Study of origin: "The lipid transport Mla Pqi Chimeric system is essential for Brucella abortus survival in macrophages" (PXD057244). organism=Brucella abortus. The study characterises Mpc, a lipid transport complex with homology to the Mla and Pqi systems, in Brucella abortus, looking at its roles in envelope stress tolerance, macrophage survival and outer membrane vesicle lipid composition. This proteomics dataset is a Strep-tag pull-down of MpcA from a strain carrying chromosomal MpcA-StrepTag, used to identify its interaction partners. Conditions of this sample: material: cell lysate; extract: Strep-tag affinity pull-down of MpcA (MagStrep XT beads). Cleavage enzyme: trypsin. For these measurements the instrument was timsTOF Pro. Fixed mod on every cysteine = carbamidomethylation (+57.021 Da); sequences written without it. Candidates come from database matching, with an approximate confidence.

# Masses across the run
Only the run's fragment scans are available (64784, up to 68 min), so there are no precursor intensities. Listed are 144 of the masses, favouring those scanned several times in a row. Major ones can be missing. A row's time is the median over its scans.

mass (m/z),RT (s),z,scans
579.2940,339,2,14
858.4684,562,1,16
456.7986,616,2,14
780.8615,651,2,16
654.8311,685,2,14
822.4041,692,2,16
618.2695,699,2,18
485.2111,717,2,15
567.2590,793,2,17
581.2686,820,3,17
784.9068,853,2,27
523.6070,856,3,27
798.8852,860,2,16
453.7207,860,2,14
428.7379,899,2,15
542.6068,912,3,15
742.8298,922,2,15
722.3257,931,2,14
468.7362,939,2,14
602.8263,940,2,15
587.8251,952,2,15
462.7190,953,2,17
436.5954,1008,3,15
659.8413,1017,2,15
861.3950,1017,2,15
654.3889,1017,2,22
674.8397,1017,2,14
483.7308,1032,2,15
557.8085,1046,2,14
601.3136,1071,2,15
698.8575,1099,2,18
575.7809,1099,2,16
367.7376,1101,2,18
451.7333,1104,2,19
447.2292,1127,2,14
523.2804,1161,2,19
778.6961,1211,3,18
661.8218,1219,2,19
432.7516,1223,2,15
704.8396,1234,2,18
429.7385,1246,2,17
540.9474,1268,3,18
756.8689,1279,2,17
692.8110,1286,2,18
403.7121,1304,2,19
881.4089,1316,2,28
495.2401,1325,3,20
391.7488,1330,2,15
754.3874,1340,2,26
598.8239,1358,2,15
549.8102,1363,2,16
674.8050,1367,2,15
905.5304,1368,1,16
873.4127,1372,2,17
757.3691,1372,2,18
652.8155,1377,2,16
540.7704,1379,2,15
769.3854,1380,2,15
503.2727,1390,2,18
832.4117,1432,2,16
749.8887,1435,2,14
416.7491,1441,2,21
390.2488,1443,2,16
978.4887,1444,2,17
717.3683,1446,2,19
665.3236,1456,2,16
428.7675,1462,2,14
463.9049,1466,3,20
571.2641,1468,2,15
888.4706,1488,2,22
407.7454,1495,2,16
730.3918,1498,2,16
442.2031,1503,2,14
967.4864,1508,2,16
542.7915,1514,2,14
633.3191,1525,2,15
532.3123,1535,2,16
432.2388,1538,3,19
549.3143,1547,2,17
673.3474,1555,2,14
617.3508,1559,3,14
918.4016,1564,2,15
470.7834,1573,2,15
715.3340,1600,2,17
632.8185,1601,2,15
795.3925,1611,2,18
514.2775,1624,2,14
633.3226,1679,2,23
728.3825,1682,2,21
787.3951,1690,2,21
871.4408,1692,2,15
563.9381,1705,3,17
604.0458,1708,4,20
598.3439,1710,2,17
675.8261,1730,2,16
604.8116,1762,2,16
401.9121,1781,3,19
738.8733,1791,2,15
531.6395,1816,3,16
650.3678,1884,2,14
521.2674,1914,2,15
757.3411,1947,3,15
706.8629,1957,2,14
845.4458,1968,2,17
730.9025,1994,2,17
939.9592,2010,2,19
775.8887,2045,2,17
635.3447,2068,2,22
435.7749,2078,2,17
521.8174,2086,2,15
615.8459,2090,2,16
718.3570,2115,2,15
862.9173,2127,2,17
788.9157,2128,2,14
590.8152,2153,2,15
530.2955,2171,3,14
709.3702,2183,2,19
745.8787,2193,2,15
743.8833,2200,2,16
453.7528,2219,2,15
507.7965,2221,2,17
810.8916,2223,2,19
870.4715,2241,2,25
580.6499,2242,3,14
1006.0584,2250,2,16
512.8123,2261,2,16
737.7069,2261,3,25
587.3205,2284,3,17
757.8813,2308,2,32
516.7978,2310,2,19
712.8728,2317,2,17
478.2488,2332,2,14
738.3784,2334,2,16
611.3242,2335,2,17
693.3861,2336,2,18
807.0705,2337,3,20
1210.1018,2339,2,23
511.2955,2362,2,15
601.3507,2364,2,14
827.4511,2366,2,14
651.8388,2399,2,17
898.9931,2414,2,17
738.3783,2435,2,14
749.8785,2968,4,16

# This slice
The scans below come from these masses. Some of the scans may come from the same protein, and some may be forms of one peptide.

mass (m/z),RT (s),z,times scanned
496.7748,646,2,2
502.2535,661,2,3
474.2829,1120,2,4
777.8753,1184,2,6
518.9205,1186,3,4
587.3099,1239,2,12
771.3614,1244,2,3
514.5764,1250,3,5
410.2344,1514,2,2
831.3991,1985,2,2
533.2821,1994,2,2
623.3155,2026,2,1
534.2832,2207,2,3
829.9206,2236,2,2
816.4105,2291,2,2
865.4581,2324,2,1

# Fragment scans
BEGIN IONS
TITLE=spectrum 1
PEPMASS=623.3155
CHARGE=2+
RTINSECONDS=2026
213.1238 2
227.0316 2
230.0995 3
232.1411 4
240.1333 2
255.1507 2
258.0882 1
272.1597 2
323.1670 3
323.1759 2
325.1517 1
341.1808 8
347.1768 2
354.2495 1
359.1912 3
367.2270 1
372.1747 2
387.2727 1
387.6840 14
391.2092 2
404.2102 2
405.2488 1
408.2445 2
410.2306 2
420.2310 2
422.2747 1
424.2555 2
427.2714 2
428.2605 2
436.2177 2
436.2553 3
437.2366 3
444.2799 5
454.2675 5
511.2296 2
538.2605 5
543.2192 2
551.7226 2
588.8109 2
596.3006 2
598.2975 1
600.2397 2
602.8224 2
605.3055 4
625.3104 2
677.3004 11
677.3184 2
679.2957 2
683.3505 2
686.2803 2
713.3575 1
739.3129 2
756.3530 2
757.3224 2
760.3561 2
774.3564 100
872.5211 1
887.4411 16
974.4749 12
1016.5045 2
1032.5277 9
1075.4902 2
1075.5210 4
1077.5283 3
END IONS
Fragment assignments: y2 at 232.1411; b3 at 272.1597; b4-18 at 341.1808; b4 at 359.1912; y7^2 at 387.6840; b5-18 at 454.2675; y10^2 at 538.2605; internal PCIGD at 543.2192; y6 at 677.3004; y7-18 at 756.3530; y7-17 at 757.3224; y7 at 774.3564; y8 at 887.4411; y9 at 974.4749; y10 at 1075.5210
Candidate: GITSLPCIGDGR 99%
From: Dehydratase, IlvD/Edd family (BruAb2_0293, Q579F7)

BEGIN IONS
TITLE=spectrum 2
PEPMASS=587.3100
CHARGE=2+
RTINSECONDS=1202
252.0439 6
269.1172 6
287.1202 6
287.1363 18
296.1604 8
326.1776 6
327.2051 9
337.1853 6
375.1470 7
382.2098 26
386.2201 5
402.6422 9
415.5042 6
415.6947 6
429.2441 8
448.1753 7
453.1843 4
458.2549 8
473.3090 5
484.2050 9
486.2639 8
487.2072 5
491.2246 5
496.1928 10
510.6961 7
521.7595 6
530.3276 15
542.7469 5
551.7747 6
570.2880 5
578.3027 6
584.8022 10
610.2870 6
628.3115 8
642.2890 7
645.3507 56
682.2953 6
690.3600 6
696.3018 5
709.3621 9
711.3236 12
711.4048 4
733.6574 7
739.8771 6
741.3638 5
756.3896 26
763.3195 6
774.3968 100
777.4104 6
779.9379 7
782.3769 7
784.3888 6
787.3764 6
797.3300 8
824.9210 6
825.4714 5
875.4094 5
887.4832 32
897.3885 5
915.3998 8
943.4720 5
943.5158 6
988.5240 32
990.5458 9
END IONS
Fragment assignments: b3 at 287.1363; b4-18 at 382.2098; y4 at 473.3090; y9-17^2 at 486.2639; y5 at 530.3276; parent-18^2 at 578.3027; y6 at 645.3507; y7-18 at 756.3896; y7 at 774.3968; b8-18 at 797.3300; y8 at 887.4832; b9-17 at 897.3885; y9 at 988.5240
Candidate: NATIEDGNVIK 99%
From: Dehydratase, IlvD/Edd family (BruAb2_0293, Q579F7)

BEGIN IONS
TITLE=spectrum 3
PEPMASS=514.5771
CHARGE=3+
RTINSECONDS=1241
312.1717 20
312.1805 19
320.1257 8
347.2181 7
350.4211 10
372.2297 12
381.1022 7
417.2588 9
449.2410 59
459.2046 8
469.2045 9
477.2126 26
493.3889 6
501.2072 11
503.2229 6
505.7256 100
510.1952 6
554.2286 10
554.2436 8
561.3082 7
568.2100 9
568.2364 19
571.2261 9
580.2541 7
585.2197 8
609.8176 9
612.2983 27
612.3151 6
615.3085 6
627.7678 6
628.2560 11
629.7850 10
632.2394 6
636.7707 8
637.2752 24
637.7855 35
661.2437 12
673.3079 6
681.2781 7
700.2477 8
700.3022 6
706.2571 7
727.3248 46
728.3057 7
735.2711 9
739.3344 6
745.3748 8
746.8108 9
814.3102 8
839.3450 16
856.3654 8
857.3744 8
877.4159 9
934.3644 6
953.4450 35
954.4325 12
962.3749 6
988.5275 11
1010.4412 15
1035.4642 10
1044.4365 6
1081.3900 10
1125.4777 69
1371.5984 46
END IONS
Fragment assignments: y2 at 312.1805; internal FDG at 320.1257; y3 at 449.2410; y7^2 at 477.2126; y8^2 at 505.7256; y9-18^2 at 554.2286; y4 at 612.2983; y10-18^2 at 627.7678; y10-17^2 at 628.2560; y10^2 at 636.7707; y5 at 727.3248; y6-17 at 839.3450; y6 at 856.3654; y6 13C at 857.3744; y8 at 1010.4412; y9 at 1125.4777; y11 at 1371.5984
Candidate: AVVFDGPEDYHHR 99%
From: Dehydratase, IlvD/Edd family (BruAb2_0293, Q579F7)

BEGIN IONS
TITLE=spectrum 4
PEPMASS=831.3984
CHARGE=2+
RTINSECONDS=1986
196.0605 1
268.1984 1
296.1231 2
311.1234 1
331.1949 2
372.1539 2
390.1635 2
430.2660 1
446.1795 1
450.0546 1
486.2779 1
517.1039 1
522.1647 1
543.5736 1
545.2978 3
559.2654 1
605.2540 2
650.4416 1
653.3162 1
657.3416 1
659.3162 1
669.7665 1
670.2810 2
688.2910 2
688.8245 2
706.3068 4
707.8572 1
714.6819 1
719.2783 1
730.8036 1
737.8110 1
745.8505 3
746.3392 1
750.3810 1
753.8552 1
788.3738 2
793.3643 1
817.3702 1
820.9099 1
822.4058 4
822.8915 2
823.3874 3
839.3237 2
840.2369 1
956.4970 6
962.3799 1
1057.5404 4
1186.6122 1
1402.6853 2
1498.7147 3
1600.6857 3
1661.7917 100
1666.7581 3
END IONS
Fragment assignments: b3-18 at 372.1539; b3 at 390.1635; y4 at 545.2978; b5 at 605.2540; b6-18 at 688.2910; b6 at 706.3068; parent-18^2 at 822.4058; parent-17^2 at 822.8915; parent-17^2 13C at 823.3874; y7 at 956.4970; y8 at 1057.5404; y12 at 1498.7147; parent at 1661.7917
Candidate: YPESQTPWQEIQR 90%
From: Dehydratase, IlvD/Edd family (BruAb2_0293, Q579F7)

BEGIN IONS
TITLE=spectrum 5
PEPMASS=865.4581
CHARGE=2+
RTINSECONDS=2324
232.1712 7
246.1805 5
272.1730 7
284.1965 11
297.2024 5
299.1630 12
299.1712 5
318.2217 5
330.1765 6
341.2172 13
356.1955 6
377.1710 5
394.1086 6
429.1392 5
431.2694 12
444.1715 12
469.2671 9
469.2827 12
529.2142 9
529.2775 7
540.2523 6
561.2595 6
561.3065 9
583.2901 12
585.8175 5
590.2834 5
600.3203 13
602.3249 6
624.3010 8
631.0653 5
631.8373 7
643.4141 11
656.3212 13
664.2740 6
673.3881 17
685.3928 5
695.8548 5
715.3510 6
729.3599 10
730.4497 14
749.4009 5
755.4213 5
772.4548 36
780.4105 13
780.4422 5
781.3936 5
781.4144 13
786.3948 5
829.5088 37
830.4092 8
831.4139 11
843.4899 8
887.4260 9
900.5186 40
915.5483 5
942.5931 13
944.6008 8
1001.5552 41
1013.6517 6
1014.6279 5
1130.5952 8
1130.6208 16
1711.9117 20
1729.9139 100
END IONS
Fragment assignments: y2 at 246.1805; b3 at 284.1965; internal IGQ at 299.1712; b4 at 341.2172; y4 at 431.2694; b5 at 469.2827; b6-17 at 583.2901; b6 at 600.3203; y6 at 673.3881; y14-17^2 at 715.3510; b7 at 729.3599; y7-17 at 755.4213; y7 at 772.4548; y15^2 at 780.4105; b8 at 830.4092; y8 at 843.4899; b9 at 887.4260; y9 at 900.5186; y10 at 1001.5552; y11 at 1130.5952; parent at 1729.9139
Candidate: AVIGQMETGAVLENAVK 99%
From: Dehydratase, IlvD/Edd family (BruAb2_0293, Q579F7)

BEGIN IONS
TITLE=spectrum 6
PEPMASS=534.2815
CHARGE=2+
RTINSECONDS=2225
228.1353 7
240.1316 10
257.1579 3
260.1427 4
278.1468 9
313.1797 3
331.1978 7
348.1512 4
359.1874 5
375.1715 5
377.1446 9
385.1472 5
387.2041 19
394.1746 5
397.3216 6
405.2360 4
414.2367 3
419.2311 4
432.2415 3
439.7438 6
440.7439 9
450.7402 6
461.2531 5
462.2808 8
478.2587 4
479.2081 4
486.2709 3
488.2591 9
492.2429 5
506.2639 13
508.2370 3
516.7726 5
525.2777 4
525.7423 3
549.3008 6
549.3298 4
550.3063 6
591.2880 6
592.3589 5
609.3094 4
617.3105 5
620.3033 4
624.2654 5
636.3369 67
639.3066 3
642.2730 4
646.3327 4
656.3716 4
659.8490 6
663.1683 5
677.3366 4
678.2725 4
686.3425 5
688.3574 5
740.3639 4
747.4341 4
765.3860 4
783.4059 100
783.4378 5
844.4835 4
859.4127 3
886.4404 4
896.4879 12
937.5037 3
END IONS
Fragment assignments: internal NL at 228.1353; a3 at 257.1579; y2-18 at 260.1427; y8-18^2 at 439.7438; y4 at 462.2808; parent-18^2 at 525.2777; y5 at 549.3008; y6 at 636.3369; b7 at 677.3366; y7-18 at 765.3860; y7 at 783.4059; y8 at 896.4879
Candidate: GNLFSSAIMK 99%
From: Dehydratase, IlvD/Edd family (BruAb2_0293, Q579F7)

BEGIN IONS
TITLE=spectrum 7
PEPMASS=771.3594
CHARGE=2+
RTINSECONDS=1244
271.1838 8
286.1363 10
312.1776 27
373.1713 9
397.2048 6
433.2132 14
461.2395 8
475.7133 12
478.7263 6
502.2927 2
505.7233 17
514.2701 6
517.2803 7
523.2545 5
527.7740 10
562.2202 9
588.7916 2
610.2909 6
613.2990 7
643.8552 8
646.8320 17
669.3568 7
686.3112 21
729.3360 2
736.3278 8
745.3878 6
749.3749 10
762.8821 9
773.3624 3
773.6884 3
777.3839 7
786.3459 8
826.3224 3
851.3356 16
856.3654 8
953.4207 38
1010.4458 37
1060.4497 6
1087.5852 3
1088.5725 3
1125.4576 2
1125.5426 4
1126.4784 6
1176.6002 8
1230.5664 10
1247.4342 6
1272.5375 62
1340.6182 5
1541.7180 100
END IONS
The same neutral mass as scan 3, at another charge and at about the same time. Recurring here: that scan's y2, y6, y8, y8^2 and y9.
Fragment assignments: y2 at 312.1776; internal VVFD at 461.2395; y8^2 at 505.7233; b5-18 at 514.2701; y11^2 at 686.3112; y6 at 856.3654; y7 at 953.4207; y8 at 1010.4458; y9 at 1125.4576; b11 at 1230.5664; y10 at 1272.5375; parent at 1541.7180
Candidate: AVVFDGPEDYHHR 99%
From: Dehydratase, IlvD/Edd family (BruAb2_0293, Q579F7)

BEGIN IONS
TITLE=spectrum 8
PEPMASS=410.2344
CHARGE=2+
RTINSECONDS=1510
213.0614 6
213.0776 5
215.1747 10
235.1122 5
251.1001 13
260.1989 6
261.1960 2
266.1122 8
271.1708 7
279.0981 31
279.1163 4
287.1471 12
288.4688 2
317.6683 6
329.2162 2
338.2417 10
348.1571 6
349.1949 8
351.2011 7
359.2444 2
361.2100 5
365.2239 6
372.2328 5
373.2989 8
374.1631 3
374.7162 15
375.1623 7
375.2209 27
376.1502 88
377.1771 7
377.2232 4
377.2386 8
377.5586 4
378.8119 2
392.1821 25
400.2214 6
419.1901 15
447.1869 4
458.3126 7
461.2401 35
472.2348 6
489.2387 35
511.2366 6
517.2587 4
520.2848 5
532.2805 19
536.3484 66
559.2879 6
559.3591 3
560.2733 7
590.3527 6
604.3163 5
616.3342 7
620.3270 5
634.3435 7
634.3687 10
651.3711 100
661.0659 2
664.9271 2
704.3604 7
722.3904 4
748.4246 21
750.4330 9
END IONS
Fragment assignments: y2 at 260.1989; b3-18 at 266.1122; y6^2 at 374.7162; internal PDY at 376.1502; internal DYL at 392.1821; a4 at 419.1901; b4 at 447.1869; internal PDYL at 489.2387; a5 at 532.2805; y4 at 536.3484; b5 at 560.2733; y5-17 at 634.3435; y5 at 651.3711; y6 at 748.4246
Candidate: APDYLLK 98%
From: Dehydratase, IlvD/Edd family (BruAb2_0293, Q579F7)

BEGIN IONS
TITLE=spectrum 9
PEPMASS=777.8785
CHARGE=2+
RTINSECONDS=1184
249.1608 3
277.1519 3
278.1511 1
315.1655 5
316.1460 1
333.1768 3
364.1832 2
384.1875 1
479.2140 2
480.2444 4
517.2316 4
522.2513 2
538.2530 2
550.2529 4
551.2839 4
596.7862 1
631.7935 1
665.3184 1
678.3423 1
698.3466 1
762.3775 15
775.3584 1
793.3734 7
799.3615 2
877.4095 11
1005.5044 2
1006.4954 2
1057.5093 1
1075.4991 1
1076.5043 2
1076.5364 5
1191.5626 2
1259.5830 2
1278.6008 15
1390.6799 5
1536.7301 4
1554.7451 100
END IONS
Fragment assignments: a2 at 249.1608; b2 at 277.1519; y3-18 at 315.1655; y3-17 at 316.1460; y3 at 333.1768; b3 at 364.1832; b4 at 479.2140; y4 at 480.2444; a5 at 522.2513; b10^2 at 538.2530; b5 at 550.2529; y5 at 551.2839; y6 at 665.3184; b6 at 678.3423; y7 at 762.3775; b7-18 at 775.3584; b7 at 793.3734; y8 at 877.4095; y9 at 1005.5044; b10-18 at 1057.5093; b10 at 1075.4991; b10 13C at 1076.5043; y10 at 1076.5364; y11 at 1191.5626; y12 at 1278.6008; parent at 1554.7451
Candidate: YLSDAKDPNAFEGK 99%
From: Dehydratase, IlvD/Edd family (BruAb2_0293, Q579F7)

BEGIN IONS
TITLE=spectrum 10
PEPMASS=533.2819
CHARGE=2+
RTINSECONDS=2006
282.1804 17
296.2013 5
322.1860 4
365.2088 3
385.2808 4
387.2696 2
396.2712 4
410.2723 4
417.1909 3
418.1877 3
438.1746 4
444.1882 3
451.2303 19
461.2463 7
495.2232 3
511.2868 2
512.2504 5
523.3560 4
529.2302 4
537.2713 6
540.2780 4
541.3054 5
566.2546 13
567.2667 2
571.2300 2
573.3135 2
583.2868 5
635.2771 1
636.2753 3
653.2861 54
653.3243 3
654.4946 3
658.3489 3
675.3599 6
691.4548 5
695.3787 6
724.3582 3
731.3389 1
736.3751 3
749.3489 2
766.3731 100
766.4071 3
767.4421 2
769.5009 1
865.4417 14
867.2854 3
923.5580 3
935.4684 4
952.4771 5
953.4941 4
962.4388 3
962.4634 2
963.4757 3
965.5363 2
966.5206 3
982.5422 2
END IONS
Fragment assignments: b3-18 at 282.1804; y2 at 322.1860; y3 at 451.2303; y4 at 566.2546; y5-18 at 635.2771; y5 at 653.2861; y6-17 at 749.3489; y6 at 766.3731; y7 at 865.4417; y8 at 952.4771
Candidate: LSVISDEFR 99%
From: Dehydratase, IlvD/Edd family (BruAb2_0293, Q579F7)

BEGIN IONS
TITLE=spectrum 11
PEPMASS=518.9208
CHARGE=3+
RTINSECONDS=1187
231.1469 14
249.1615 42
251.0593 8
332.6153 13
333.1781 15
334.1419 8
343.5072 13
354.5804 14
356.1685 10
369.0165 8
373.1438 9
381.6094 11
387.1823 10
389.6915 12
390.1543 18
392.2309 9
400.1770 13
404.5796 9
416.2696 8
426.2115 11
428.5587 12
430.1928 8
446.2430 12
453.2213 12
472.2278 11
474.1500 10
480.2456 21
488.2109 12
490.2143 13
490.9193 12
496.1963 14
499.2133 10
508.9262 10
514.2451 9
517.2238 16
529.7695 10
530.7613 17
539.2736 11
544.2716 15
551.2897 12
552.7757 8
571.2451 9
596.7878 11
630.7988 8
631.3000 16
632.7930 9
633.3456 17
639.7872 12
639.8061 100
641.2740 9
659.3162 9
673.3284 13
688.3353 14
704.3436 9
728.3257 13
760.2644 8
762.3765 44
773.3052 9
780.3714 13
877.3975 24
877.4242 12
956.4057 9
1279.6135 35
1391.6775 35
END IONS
Same neutral mass as scan 9, in a different charge state and at about the same time. Recurring here: scan 9's y3, y4, y5, y7 and y8.
Fragment assignments: a2 at 249.1615; y3 at 333.1781; internal FEG at 334.1419; y8-18^2 at 430.1928; y4 at 480.2456; y10-18^2 at 529.7695; y5 at 551.2897; y12-18^2 at 630.7988; y12-17^2 at 631.3000; y12^2 at 639.8061; y7 at 762.3765; y8 at 877.3975; y13 at 1391.6775
Candidate: YLSDAKDPNAFEGK 99%
From: Dehydratase, IlvD/Edd family (BruAb2_0293, Q579F7)

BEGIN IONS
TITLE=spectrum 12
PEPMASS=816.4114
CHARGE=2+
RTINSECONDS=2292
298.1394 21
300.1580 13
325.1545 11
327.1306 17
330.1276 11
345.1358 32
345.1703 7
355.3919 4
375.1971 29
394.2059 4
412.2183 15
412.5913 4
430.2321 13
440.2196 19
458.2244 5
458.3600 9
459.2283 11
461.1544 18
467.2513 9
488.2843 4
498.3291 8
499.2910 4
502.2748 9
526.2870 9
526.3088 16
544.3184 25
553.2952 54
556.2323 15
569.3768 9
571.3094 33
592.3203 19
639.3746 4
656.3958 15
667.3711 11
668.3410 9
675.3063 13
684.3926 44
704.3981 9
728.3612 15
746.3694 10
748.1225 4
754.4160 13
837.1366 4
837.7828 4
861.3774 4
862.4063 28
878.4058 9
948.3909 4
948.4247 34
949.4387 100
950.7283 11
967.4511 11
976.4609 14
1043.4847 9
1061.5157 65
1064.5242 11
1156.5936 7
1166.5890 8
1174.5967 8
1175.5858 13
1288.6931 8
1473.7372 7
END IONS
Fragment assignments: internal ADI at 300.1580; b4-18 at 327.1306; b4 at 345.1358; y3 at 375.1971; a5 at 430.2321; b5-18 at 440.2196; b5 at 458.2244; internal SDEE at 461.1544; y4 at 488.2843; b6-18 at 553.2952; b6 at 571.3094; a7 at 656.3958; b7 at 684.3926; y6-18 at 728.3612; y6 at 746.3694; y8 at 948.4247; y9 at 1061.5157; y10-18 at 1156.5936; y10 at 1174.5967; y13 at 1473.7372
Candidate: GTADILISDEELAER 99%
From: Dehydratase, IlvD/Edd family (BruAb2_0293, Q579F7)

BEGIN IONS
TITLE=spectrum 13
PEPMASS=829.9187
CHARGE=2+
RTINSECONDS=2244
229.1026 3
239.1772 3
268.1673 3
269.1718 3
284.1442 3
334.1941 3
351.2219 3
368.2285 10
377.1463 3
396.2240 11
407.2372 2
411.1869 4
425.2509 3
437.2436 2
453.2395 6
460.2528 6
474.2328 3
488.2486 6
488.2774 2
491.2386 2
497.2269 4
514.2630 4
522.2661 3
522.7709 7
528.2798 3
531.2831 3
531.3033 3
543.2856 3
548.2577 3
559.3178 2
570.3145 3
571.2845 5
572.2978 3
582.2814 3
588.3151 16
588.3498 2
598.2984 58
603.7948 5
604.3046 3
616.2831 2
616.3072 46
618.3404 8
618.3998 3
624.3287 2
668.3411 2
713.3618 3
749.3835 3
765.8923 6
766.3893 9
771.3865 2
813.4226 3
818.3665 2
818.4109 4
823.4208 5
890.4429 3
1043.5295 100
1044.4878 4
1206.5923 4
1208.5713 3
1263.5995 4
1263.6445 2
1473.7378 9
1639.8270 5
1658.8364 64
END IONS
Fragment assignments: internal GPI at 268.1673; a5 at 368.2285; b5 at 396.2240; a6 at 425.2509; b6 at 453.2395; y10^2 at 522.2661; internal PIGYP at 528.2798; a7 at 588.3151; b7-18 at 598.2984; y11^2 at 603.7948; b7 at 616.3072; y5 at 618.3404; b8 at 713.3618; y15^2 at 765.8923; y15^2 13C at 766.3893; y7 at 818.4109; b10-18 at 823.4208; y10 at 1043.5295; y11 at 1206.5923; y12 at 1263.5995; y14 at 1473.7378; parent at 1658.8364
Candidate: GAGPIGYPGAAEVVNMR 99%
From: Dehydratase, IlvD/Edd family (BruAb2_0293, Q579F7)

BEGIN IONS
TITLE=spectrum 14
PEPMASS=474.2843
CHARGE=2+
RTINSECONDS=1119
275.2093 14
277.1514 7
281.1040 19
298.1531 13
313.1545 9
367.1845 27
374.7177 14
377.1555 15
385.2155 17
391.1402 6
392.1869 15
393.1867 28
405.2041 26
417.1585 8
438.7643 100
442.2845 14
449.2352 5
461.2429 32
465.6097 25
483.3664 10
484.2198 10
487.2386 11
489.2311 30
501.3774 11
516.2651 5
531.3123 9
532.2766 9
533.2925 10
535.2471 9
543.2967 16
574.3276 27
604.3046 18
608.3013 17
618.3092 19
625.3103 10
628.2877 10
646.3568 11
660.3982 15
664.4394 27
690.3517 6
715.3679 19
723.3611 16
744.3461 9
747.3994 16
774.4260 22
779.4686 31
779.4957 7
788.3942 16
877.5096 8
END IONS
Relative to scan 8, the neutral mass is about 128.10 Da heavier. Moved by the same mass, divided by the ion's charge: scan 8's y4 to 664.4394 (y5 here), y5 to 779.4686 (y6 here), y6^2 to 438.7643 (y7^2 here).
Fragment assignments: y2 at 275.2093; y7^2 at 438.7643; y4-18 at 483.3664; y4 at 501.3774; y5 at 664.4394; y6 at 779.4686
Candidate: APDYLLKK 99%
From: Dehydratase, IlvD/Edd family (BruAb2_0293, Q579F7)

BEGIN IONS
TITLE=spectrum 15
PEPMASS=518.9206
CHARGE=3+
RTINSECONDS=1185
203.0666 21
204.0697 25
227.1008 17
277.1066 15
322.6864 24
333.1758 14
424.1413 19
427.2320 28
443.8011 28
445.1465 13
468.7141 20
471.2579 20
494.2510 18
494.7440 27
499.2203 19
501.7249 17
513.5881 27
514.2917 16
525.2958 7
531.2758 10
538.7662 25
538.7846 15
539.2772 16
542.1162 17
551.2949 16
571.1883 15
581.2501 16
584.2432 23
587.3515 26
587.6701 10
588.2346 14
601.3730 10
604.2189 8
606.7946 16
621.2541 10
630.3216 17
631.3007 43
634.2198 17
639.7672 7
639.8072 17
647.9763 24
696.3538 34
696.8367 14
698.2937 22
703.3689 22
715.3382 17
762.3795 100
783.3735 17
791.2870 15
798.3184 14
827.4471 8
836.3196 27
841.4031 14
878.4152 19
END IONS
The same precursor as scan 11 and at about the same time. Shared peaks include that scan's y3, y7 and y12^2.
Fragment assignments: y3 at 333.1758; y9-18^2 at 494.2510; y9-17^2 at 494.7440; y10^2 at 538.7662; y12-17^2 at 631.3007; y12^2 at 639.8072; y13^2 at 696.3538; y7 at 762.3795
Candidate: YLSDAKDPNAFEGK 90%
From: Dehydratase, IlvD/Edd family (BruAb2_0293, Q579F7)

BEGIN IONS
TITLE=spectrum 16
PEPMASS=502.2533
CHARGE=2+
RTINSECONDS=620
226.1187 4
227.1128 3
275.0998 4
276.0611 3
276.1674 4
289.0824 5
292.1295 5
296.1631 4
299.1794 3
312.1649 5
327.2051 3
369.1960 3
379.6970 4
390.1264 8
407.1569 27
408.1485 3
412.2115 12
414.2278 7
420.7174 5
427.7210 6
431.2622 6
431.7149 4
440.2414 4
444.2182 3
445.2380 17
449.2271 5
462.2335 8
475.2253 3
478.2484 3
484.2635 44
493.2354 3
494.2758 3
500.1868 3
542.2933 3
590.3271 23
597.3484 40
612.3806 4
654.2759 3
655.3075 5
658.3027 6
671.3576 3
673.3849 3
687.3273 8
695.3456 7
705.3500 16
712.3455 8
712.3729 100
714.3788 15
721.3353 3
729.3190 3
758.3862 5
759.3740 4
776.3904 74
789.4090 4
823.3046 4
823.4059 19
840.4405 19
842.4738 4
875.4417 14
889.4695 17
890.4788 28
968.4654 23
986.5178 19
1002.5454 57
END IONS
Fragment assignments: b2-17 at 275.0998; y2 at 276.1674; b2 at 292.1295; y5^2 at 299.1794; b3-17 at 390.1264; b3 at 407.1569; y7-17^2 at 412.2115; y7^2 at 420.7174; y4 at 484.2635; y5 at 597.3484; y6-17 at 695.3456; y6 at 712.3729; y7-17 at 823.4059; y7 at 840.4405
Candidate: YQDIAHTR 99%
From: Dehydratase, IlvD/Edd family (BruAb2_0293, Q579F7)
Likely interfering peptide: ILADKATDR (2+, m/z 501.78): y4 at 462.2335; y5 at 590.3271; y6 at 705.3500; y7 at 776.3904; y8 at 889.4695

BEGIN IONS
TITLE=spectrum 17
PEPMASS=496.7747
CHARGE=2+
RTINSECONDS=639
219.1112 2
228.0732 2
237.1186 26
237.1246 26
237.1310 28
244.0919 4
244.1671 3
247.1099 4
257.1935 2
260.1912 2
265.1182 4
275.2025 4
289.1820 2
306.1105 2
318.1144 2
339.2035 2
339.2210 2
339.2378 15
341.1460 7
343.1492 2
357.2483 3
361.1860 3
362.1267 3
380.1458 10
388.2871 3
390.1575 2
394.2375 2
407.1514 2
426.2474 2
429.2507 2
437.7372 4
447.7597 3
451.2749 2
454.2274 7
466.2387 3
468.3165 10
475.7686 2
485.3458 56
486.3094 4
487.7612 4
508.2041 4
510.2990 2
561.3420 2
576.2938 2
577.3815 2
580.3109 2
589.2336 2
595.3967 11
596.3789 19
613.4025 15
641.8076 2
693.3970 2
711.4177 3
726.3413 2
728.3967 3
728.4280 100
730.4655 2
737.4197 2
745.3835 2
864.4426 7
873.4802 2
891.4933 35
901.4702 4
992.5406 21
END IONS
Fragment assignments: a2 at 237.1246; internal DQ at 244.0919; b2-18 at 247.1099; b2 at 265.1182; internal QPL at 339.2035; internal PLK at 339.2378; internal DQP at 341.1460; b3 at 380.1458; y3 at 388.2871; y7-17^2 at 437.7372; internal DQPL at 454.2274; y4-17 at 468.3165; y4 at 485.3458; b4 at 508.2041; y5-17 at 596.3789; y5 at 613.4025; y6 at 728.4280; y7-18 at 873.4802; y7 at 891.4933; parent at 992.5406
Candidate: TYDQPLKK 99%
From: Dehydratase, IlvD/Edd family (BruAb2_0293, Q579F7)

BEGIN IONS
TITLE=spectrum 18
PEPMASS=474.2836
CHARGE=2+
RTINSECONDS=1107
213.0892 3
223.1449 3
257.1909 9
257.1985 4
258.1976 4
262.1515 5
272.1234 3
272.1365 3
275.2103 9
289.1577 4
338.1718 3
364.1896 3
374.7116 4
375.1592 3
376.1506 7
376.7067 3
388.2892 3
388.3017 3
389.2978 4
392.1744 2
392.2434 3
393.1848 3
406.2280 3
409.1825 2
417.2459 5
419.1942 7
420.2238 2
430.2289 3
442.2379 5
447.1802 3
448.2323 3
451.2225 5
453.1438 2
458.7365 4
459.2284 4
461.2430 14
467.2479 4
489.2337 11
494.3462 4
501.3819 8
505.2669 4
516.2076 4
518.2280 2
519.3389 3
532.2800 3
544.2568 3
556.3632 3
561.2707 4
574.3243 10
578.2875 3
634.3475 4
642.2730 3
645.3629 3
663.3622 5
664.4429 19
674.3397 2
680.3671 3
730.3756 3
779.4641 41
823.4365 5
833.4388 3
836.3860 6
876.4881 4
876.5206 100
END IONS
The same precursor as scan 14 and at about the same time. The peaks in common include scan 14's y2, y4, y5 and y6.
Fragment assignments: internal PD at 213.0892; y2-18 at 257.1985; y2 at 275.2103; internal PDY at 376.1506; y3 at 388.2892; a4 at 419.1942; b4 at 447.1802; internal PDYL at 489.2337; y4 at 501.3819; internal DYLL at 505.2669; y5 at 664.4429; y6 at 779.4641; y7 at 876.5206
Candidate: APDYLLKK 99%
From: Dehydratase, IlvD/Edd family (BruAb2_0293, Q579F7)

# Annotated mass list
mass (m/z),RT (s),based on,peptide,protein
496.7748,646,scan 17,TYDQPLKK,"Dehydratase, IlvD/Edd family (Q579F7)"
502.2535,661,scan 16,YQDIAHTR,"Dehydratase, IlvD/Edd family (Q579F7)"
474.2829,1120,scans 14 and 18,APDYLLKK,"Dehydratase, IlvD/Edd family (Q579F7)"
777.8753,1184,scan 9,YLSDAKDPNAFEGK,"Dehydratase, IlvD/Edd family (Q579F7)"
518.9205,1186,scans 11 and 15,YLSDAKDPNAFEGK,"Dehydratase, IlvD/Edd family (Q579F7)"
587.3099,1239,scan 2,NATIEDGNVIK,"Dehydratase, IlvD/Edd family (Q579F7)"
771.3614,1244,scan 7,AVVFDGPEDYHHR,"Dehydratase, IlvD/Edd family (Q579F7)"
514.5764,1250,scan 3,AVVFDGPEDYHHR,"Dehydratase, IlvD/Edd family (Q579F7)"
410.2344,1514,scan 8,APDYLLK,"Dehydratase, IlvD/Edd family (Q579F7)"
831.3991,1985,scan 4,YPESQTPWQEIQR,"Dehydratase, IlvD/Edd family (Q579F7)"
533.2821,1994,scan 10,LSVISDEFR,"Dehydratase, IlvD/Edd family (Q579F7)"
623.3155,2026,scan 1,GITSLPCIGDGR,"Dehydratase, IlvD/Edd family (Q579F7)"
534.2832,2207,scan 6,GNLFSSAIMK,"Dehydratase, IlvD/Edd family (Q579F7)"
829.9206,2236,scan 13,GAGPIGYPGAAEVVNMR,"Dehydratase, IlvD/Edd family (Q579F7)"
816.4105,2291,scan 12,GTADILISDEELAER,"Dehydratase, IlvD/Edd family (Q579F7)"
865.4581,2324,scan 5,AVIGQMETGAVLENAVK,"Dehydratase, IlvD/Edd family (Q579F7)"

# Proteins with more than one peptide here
- Scans 1, 2, 3, 4, 5, 6, 7, 8, 9, 10, 11, 12, 13, 14, 15, 16, 17 and 18: 14 peptides of Dehydratase, IlvD/Edd family (BruAb2_0293, Q579F7). These scans cover residues 364-382, 391-409, 412-438, 456-492, 531-545 and 557-594 of its 601 residues.